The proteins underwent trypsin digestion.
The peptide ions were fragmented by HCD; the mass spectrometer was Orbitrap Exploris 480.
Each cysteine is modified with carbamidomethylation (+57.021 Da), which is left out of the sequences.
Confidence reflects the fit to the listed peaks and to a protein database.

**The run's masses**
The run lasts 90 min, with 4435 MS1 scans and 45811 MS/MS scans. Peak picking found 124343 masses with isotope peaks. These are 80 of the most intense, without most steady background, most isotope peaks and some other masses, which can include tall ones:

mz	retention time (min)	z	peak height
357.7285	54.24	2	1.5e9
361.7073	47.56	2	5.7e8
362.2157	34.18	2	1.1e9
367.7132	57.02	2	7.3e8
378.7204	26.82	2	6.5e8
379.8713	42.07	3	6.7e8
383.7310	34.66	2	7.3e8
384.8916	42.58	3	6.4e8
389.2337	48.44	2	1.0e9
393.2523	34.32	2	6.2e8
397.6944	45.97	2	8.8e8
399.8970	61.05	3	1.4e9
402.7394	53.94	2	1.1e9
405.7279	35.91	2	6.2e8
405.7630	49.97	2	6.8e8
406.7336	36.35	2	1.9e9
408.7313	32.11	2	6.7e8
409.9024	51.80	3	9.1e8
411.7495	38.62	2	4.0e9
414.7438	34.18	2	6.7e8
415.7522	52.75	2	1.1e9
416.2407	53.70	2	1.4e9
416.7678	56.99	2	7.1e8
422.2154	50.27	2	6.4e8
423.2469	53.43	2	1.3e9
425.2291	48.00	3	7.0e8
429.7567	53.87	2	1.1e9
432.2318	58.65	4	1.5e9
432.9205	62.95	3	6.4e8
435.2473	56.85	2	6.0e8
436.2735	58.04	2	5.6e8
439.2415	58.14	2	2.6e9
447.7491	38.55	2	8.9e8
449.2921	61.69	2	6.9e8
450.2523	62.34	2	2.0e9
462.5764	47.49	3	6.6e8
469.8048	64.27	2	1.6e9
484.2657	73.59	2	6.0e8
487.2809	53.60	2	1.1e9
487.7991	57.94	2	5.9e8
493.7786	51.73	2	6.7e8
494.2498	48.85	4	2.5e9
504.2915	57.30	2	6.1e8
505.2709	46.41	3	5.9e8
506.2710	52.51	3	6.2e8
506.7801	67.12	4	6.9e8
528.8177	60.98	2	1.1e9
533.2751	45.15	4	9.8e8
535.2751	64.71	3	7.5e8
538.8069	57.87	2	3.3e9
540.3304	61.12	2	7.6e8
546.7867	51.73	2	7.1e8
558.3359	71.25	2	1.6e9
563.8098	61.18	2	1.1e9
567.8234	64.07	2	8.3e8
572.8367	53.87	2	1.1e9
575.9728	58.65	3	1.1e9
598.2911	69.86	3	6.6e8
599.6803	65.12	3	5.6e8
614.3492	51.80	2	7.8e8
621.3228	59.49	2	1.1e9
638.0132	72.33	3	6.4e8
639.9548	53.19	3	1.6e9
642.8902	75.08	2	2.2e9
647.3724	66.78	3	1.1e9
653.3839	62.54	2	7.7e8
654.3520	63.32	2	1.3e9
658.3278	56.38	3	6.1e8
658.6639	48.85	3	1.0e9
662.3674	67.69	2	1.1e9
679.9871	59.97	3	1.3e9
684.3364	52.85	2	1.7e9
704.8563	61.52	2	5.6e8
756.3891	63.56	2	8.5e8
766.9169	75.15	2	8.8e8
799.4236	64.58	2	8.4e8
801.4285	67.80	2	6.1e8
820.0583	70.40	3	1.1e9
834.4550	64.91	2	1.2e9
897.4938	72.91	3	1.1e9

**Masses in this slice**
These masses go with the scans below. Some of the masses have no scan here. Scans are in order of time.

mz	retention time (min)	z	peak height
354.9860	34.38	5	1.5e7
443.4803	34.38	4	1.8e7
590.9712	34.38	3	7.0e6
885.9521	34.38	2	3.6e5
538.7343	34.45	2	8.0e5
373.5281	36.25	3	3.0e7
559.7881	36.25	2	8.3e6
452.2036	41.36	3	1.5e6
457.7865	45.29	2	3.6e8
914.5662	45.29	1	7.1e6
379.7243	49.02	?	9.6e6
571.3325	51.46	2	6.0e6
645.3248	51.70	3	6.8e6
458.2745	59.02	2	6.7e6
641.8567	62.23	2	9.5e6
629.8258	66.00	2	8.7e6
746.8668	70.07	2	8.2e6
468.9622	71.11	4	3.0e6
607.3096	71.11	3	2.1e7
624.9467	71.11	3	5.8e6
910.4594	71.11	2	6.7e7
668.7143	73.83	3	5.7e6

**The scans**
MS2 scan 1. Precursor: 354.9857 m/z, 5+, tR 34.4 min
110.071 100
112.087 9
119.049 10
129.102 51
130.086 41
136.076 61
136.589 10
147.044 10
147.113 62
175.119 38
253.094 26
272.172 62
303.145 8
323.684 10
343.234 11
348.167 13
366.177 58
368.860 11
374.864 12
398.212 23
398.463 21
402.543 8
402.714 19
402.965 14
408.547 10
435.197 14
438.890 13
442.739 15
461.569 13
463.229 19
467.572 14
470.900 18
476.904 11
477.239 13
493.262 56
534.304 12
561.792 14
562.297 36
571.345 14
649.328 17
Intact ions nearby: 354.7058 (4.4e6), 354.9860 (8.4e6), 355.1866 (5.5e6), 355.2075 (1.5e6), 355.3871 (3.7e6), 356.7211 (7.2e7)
Shortlist:
#1 YRDLTHTSRPSNAPR | near certain, 99%
Explained peaks: immonium H = 110.071, immonium R-NH3 = 112.087, immonium Y = 136.076, y2++ = 136.589, y1 = 175.119, y2 = 272.172, b2-NH3 = 303.145, y10+++ = 374.864, y11+++ = 408.547, b3 = 435.197, b11+++ = 438.890, y8++ = 442.739, b12+++ = 476.904, b12+++ M+1 = 477.239, y9++ = 493.262, y10++ = 561.792, b5 = 649.328

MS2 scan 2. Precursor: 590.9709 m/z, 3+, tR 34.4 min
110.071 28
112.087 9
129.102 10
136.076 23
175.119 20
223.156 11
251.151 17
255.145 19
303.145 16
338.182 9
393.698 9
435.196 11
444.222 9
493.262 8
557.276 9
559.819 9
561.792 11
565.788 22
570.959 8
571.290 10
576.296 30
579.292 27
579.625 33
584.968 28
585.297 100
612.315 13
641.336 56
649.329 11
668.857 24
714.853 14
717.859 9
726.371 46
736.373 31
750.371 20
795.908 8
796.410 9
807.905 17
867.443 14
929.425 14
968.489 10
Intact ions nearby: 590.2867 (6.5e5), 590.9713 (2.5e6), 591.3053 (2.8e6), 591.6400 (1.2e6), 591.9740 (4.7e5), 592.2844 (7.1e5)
Same neutral mass as scan 1, at another charge and at about the same time. The peaks in common include that scan's b3, b5, y1, y9++ and y10++.
Shortlist:
#1 YRDLTHTSRPSNAPR | near certain, 99%
Explained peaks: immonium H = 110.071, immonium R-NH3 = 112.087, immonium Y = 136.076, y1 = 175.119, y2-NH3 = 255.145, b2-NH3 = 303.145, b6++ = 393.698, b3 = 435.196, b7++ = 444.222, y9++ = 493.262, b9-NH3++ = 557.276, y10++ = 561.792, b9++ = 565.788, precursor-H2O+++ = 584.968, precursor-NH3+++ = 585.297, y11++ = 612.315, y6 = 641.336, b5 = 649.329, y12++ = 668.857, b12++ = 714.853, y13-NH3++ = 717.859, y13++ = 726.371, b13++ = 750.371, y14-NH3++ = 795.908, y14-NH3++ M+1 = 796.410, y8-NH3 = 867.443, y9-NH3 = 968.489

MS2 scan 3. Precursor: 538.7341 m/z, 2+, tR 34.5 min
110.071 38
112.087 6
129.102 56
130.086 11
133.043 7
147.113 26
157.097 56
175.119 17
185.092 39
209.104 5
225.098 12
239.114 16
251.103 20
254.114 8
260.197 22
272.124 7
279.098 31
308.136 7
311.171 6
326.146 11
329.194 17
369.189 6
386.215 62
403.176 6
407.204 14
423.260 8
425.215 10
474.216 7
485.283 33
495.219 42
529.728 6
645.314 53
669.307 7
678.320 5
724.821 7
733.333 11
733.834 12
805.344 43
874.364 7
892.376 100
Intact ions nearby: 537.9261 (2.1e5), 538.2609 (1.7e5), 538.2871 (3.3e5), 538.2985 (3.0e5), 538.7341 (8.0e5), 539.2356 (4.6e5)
Shortlist:
#1 SPSCCVGPGR | near certain, 99%
Explained peaks: immonium R-NH3 = 112.087, immonium C(cam) = 133.043, a2 = 157.097, y1 = 175.119, b2 = 185.092, b3-H2O = 254.114, b3 = 272.124, int(VGPG) = 311.171, y3 = 329.194, y4-NH3 = 369.189, y4 = 386.215, y7++ = 403.176, y5 = 485.283, y9++ = 495.219, precursor-H2O++ = 529.728, y6 = 645.314, y7 = 805.344, y8-H2O = 874.364, y8 = 892.376

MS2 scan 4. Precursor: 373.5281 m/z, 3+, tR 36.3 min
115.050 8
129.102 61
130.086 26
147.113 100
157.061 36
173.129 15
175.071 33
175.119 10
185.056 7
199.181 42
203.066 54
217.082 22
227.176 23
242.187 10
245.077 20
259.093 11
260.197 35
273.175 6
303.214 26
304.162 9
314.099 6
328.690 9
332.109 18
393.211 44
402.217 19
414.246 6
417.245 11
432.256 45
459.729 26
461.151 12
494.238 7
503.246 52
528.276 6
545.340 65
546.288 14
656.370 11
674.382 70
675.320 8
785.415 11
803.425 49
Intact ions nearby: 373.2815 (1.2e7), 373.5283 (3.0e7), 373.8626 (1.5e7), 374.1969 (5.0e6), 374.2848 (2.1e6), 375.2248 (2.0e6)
Shortlist:
#1 LSDEEIERK | near certain, 99%
Explained peaks: y1-H2O = 129.102, y1-NH3 = 130.086, y1 = 147.113, a2 = 173.129, int(SD-CO) = 175.071, int(SD-H2O) = 185.056, int(SD) = 203.066, int(DE-CO) = 217.082, int(DE) = 245.077, int(EE) = 259.093, y4++ = 273.175, y2 = 303.214, int(SDE-H2O) = 314.099, y5-H2O++ = 328.690, int(SDE) = 332.109, y6-H2O++ = 393.211, y6++ = 402.217, y3-H2O = 414.246, y3 = 432.256, y7++ = 459.729, int(SDEE) = 461.151, y8-H2O++ = 494.238, y8++ = 503.246, int(EIER) = 528.276, y4 = 545.340, y5-H2O = 656.370, y5 = 674.382, y6-H2O = 785.415, y6 = 803.425

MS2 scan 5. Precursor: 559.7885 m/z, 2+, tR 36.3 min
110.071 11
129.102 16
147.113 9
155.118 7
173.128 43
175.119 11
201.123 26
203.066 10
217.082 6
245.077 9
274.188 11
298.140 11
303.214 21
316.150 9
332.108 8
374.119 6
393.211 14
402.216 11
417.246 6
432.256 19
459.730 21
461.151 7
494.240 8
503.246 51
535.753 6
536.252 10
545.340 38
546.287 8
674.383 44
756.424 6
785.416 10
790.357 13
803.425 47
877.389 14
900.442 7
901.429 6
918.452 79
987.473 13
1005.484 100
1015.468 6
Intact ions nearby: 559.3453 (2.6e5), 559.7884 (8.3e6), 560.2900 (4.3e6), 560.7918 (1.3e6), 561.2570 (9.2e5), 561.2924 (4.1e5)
Same neutral mass as scan 4, in a different charge state and at about the same time. Shared peaks include scan 4's y2, y3, y4, y5, y6, y6++, y7++ and y8++.
Shortlist:
#1 LSDEEIERK | near certain, 99%
Explained peaks: y1-H2O = 129.102, y1 = 147.113, a2 = 173.128, b2 = 201.123, int(SD) = 203.066, int(DE-CO) = 217.082, int(DE) = 245.077, b3-H2O = 298.140, y2 = 303.214, b3 = 316.150, int(SDE) = 332.108, int(DEE) = 374.119, y6-H2O++ = 393.211, y6++ = 402.216, y3 = 432.256, y7++ = 459.730, int(SDEE) = 461.151, y8-H2O++ = 494.240, y8++ = 503.246, y4 = 545.340, y5 = 674.383, y6-H2O = 785.416, y6 = 803.425, y7-H2O = 900.442, y7-NH3 = 901.429, y7 = 918.452, y8-H2O = 987.473, y8 = 1005.484

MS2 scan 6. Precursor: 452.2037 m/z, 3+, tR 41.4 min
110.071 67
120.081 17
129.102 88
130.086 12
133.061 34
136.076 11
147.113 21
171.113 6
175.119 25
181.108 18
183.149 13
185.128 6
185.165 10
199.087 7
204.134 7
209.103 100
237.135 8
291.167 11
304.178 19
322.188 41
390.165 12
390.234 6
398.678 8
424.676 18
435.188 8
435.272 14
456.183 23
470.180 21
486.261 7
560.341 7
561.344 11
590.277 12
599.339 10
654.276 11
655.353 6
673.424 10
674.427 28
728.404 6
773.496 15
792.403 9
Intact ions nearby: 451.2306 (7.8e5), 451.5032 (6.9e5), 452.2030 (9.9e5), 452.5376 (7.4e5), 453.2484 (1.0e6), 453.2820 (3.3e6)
Shortlist:
#1 HFEHNNCLAVN | toss-up, 55%
#2 anything else | toss-up, 45%
Explained peaks: immonium H = 110.071, immonium F = 120.081, y1 = 133.061, b6++ = 390.165, b7++ = 470.180

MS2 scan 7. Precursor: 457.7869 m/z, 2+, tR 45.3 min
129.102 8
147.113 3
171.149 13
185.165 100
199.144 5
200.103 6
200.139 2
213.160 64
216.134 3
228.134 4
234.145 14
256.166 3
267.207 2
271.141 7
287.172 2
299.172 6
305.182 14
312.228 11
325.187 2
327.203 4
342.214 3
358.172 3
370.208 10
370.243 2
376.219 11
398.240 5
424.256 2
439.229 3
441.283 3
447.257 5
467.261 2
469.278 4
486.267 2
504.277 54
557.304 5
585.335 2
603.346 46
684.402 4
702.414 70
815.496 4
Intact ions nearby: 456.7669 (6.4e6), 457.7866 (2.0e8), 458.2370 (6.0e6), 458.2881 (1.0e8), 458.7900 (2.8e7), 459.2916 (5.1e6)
Shortlist:
#1 VIVVGAAASK | near certain, 99%
Explained peaks: y1-H2O = 129.102, y1 = 147.113, int(VV-CO) = 171.149, a2 = 185.165, int(VV) = 199.144, int(GAA) = 200.103, b2 = 213.160, y2-H2O = 216.134, int(VGA) = 228.134, y2 = 234.145, int(VVG) = 256.166, int(GAAA) = 271.141, y3-H2O = 287.172, int(VGAA) = 299.172, y3 = 305.182, b3 = 312.228, int(VVGA) = 327.203, y4 = 376.219, y5 = 447.257, y6-H2O = 486.267, y6 = 504.277, y7-H2O = 585.335, y7 = 603.346, y8-H2O = 684.402, y8 = 702.414, y9 = 815.496

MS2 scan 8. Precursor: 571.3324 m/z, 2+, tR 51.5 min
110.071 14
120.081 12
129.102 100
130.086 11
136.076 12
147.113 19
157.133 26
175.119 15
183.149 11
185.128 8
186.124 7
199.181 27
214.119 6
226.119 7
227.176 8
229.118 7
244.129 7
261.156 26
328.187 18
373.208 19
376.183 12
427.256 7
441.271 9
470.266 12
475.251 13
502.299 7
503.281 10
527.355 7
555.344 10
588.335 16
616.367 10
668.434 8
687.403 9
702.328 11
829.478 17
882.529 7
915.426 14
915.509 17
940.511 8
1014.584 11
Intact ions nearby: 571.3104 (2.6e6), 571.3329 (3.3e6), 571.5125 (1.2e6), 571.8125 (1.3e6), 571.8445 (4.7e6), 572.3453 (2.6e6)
Shortlist:
#1 AIQGGVLAGEVK | very likely, 90%
Explained peaks: y1-H2O = 129.102, y1-NH3 = 130.086, y1 = 147.113, a2 = 157.133, b2 = 185.128, int(GGV) = 214.119, y10-H2O++ = 470.266, y5 = 503.281, y6 = 616.367, y9 = 829.478, y10-NH3 = 940.511

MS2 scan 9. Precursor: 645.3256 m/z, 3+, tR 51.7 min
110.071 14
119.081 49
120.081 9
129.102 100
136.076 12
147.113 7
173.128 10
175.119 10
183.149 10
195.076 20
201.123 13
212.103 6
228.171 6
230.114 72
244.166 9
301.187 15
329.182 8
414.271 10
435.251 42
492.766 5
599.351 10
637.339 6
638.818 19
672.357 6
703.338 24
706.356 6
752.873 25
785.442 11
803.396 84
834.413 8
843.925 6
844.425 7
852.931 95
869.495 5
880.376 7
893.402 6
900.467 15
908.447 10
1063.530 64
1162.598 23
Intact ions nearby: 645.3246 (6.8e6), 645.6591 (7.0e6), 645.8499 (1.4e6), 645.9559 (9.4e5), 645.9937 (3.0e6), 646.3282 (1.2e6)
Shortlist:
#1 TQVTVEYEDNRPVRID | near certain, 99%
Explained peaks: immonium Y = 136.076, int(VT-CO) = 173.128, int(VT) = 201.123, b2-H2O = 212.103, b2 = 230.114, a3 = 301.187, b3 = 329.182, y7++ = 435.251, y8++ = 492.766, y5 = 599.351, y10++ = 638.818, y11++ = 703.338, y12++ = 752.873, y13++ = 803.396, y14-H2O++ = 843.925, b14++ = 844.425, y14++ = 852.931, y7 = 869.495, y15-NH3++ = 908.447

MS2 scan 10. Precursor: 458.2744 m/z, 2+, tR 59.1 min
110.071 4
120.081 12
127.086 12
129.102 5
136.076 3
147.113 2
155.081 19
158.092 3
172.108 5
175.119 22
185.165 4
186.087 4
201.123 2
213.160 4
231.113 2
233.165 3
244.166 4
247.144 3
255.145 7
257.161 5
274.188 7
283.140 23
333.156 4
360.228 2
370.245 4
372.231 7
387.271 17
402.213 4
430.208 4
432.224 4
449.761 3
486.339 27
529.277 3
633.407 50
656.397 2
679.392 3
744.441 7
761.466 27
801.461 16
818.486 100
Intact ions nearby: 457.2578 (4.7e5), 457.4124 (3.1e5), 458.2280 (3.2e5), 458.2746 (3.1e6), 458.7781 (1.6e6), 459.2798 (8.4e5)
Shortlist:
#1 PGQFVIVR | near certain, 99%
Explained peaks: immonium F = 120.081, a2 = 127.086, b2 = 155.081, y1-NH3 = 158.092, y1 = 175.119, int(VI-CO) = 185.165, int(GQ) = 186.087, int(VI) = 213.160, int(FV) = 247.144, a3 = 255.145, y2-NH3 = 257.161, y2 = 274.188, b3 = 283.140, int(GQF) = 333.156, int(FVI) = 360.228, y3-NH3 = 370.245, y3 = 387.271, a4 = 402.213, b4 = 430.208, int(GQFV) = 432.224, precursor-NH3++ = 449.761, y4 = 486.339, b5 = 529.277, y5 = 633.407, y6-NH3 = 744.441, y6 = 761.466, y7-NH3 = 801.461, y7 = 818.486

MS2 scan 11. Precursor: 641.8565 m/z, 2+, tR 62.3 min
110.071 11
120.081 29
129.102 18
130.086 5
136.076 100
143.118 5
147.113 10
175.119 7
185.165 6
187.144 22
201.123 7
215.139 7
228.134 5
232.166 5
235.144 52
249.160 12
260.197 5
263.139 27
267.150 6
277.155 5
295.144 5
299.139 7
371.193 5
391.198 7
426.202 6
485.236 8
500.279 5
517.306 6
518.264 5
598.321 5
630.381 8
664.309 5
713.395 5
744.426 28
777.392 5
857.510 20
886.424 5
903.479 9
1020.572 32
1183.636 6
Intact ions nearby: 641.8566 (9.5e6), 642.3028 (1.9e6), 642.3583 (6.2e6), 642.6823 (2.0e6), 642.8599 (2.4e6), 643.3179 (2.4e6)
Shortlist:
#1 VYYINLQEIK | near certain, 99%
Explained peaks: y1-H2O = 129.102, y1-NH3 = 130.086, immonium Y = 136.076, y1 = 147.113, int(IN) = 228.134, a2 = 235.144, int(YI-CO) = 249.160, y2 = 260.197, b2 = 263.139, int(YI) = 277.155, int(LQE) = 371.193, int(YIN) = 391.198, b3 = 426.202, int(NLQE) = 485.236, y5 = 630.381, y6 = 744.426, y7 = 857.510, y8 = 1020.572, y9 = 1183.636

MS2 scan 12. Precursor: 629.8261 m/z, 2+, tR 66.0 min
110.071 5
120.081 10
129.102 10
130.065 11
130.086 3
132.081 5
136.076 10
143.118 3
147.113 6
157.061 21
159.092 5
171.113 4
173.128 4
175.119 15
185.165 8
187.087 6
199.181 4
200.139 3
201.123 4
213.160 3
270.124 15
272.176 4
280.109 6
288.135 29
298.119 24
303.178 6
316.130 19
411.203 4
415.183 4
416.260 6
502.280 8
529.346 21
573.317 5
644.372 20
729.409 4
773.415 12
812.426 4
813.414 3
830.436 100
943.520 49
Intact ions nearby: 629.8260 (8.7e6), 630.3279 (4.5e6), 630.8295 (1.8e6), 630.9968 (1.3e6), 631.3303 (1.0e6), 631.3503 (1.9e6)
Shortlist:
#1 EWIGEDLLQR | near certain, 99%
Explained peaks: int(IG-CO) = 143.118, immonium W = 159.092, int(IG) = 171.113, y1 = 175.119, a2 = 288.135, b2-H2O = 298.119, y2 = 303.178, b2 = 316.130, b3-H2O = 411.203, int(IGED) = 415.183, y3 = 416.260, y4 = 529.346, y5 = 644.372, y6 = 773.415, y7-H2O = 812.426, y7-NH3 = 813.414, y7 = 830.436, y8 = 943.520

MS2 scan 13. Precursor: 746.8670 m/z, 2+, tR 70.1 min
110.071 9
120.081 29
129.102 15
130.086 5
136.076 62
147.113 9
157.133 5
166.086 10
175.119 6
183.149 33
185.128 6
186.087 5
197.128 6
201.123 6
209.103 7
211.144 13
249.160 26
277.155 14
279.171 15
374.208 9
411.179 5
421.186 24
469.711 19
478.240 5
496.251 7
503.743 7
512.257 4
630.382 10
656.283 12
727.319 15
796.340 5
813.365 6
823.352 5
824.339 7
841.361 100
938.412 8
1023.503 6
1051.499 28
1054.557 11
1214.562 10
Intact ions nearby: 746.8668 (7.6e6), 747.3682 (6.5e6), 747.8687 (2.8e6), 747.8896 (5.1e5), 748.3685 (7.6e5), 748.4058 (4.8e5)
Shortlist: no reliable match

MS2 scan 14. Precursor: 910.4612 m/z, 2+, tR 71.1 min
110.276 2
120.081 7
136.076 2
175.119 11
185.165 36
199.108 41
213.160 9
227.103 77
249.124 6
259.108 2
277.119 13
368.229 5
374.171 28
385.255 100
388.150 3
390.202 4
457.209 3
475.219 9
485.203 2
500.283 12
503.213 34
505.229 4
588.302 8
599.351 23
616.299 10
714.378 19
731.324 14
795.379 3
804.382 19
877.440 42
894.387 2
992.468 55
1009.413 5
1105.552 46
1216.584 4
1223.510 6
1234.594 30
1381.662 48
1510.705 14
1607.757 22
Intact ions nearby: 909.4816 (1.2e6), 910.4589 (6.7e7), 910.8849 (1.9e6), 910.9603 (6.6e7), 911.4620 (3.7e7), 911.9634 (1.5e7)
Shortlist:
#1 VIPEFELDYDVDPIR | near certain, 99%
Explained peaks: immonium F = 120.081, immonium Y = 136.076, y1 = 175.119, a2 = 185.165, int(PE-CO) = 199.108, b2 = 213.160, int(PE) = 227.103, int(EF-CO) = 249.124, int(EF-H2O) = 259.108, int(EF) = 277.119, y3-NH3 = 368.229, int(PEF) = 374.171, y3 = 385.255, int(FEL) = 390.202, y4 = 500.283, int(PEFE) = 503.213, int(FELD) = 505.229, y5 = 599.351, int(PEFEL) = 616.299, y6 = 714.378, int(PEFELD) = 731.324, y13-H2O++ = 795.379, y13++ = 804.382, y7 = 877.440, y8 = 992.468, y9 = 1105.552, y10-H2O = 1216.584, y10 = 1234.594, y11 = 1381.662, y12 = 1510.705, y13 = 1607.757

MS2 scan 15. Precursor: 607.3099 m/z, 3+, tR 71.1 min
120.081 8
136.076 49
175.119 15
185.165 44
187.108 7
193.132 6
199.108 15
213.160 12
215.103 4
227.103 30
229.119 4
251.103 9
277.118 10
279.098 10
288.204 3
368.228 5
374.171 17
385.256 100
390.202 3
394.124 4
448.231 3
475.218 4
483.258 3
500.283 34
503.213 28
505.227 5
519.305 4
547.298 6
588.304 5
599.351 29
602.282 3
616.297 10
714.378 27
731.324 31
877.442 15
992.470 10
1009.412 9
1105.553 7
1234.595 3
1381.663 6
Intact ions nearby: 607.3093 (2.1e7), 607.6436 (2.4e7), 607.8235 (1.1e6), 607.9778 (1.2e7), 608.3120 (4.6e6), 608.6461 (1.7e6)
The same neutral mass as scan 14, in a different charge state and at about the same time. The peaks in common include that scan's y4, y5, y6, y7, y8, y9, y10 and y11.
Shortlist:
#1 VIPEFELDYDVDPIR | near certain, 99%
Explained peaks: immonium F = 120.081, immonium Y = 136.076, y1 = 175.119, a2 = 185.165, int(DV-CO) = 187.108, y3++ = 193.132, int(PE-CO) = 199.108, b2 = 213.160, int(DV) = 215.103, int(PE) = 227.103, int(LD) = 229.119, int(DY-CO) = 251.103, int(EF) = 277.118, int(DY) = 279.098, y2 = 288.204, y3-NH3 = 368.228, int(PEF) = 374.171, y3 = 385.256, int(FEL) = 390.202, int(DYD) = 394.124, y4-NH3 = 483.258, y4 = 500.283, int(PEFE) = 503.213, int(FELD) = 505.227, y5 = 599.351, int(PEFEL) = 616.297, y6 = 714.378, int(PEFELD) = 731.324, y7 = 877.442, y8 = 992.470, y9 = 1105.553, y10 = 1234.595, y11 = 1381.663

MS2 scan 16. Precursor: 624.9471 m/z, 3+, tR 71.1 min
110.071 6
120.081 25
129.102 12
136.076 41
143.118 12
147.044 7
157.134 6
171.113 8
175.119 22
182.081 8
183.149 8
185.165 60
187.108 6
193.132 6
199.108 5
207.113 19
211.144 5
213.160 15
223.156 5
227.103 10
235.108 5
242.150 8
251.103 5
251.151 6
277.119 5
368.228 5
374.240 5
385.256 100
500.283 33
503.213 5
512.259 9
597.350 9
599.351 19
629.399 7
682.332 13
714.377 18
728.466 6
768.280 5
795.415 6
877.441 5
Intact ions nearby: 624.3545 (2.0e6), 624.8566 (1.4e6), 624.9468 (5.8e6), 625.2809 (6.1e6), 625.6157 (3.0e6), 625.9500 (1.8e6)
Relative to scan 15, the neutral mass is about 52.91 Da heavier. Recurring here: that scan's b2, y1, y3, y3++, y4, y5, y6 and y7.
Shortlist:
#1 VIPEFELDYDVDPIR with an iron(III) ion in place of three protons (+52.911 Da); the site is not settled | very likely, 90%
Explained peaks: immonium F = 120.081, immonium Y = 136.076, y1 = 175.119, int(IP-CO) = 183.149, a2 = 185.165, y3++ = 193.132, int(IP) = 211.144, b2 = 213.160, int(FE) = 277.119, y3-NH3 = 368.228, y3 = 385.256, y4 = 500.283, y5 = 599.351, y11-H2O++ = 682.332, y6 = 714.377, b6 = 768.280, y7 = 877.441

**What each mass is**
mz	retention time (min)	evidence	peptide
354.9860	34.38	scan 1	YRDLTHTSRPSNAPR
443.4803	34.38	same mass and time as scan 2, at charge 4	YRDLTHTSRPSNAPR
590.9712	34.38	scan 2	YRDLTHTSRPSNAPR
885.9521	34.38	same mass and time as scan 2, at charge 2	YRDLTHTSRPSNAPR
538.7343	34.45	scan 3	SPSCCVGPGR
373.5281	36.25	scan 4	LSDEEIERK
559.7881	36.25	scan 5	LSDEEIERK
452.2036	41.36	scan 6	HFEHNNCLAVN (uncertain)
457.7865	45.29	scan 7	VIVVGAAASK
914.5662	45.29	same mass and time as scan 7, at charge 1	VIVVGAAASK
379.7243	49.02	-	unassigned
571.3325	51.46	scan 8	AIQGGVLAGEVK
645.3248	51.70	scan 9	TQVTVEYEDNRPVRID
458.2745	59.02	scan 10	PGQFVIVR
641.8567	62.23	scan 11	VYYINLQEIK
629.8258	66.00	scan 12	EWIGEDLLQR
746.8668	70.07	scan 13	unassigned
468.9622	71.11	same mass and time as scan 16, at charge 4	VIPEFELDYDVDPIR with an iron(III) ion in place of three protons (+52.911 Da); the site is not settled
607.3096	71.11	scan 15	VIPEFELDYDVDPIR
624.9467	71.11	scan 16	VIPEFELDYDVDPIR + an iron(III) ion in place of three protons (+52.911 Da) (site open)
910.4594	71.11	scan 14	VIPEFELDYDVDPIR
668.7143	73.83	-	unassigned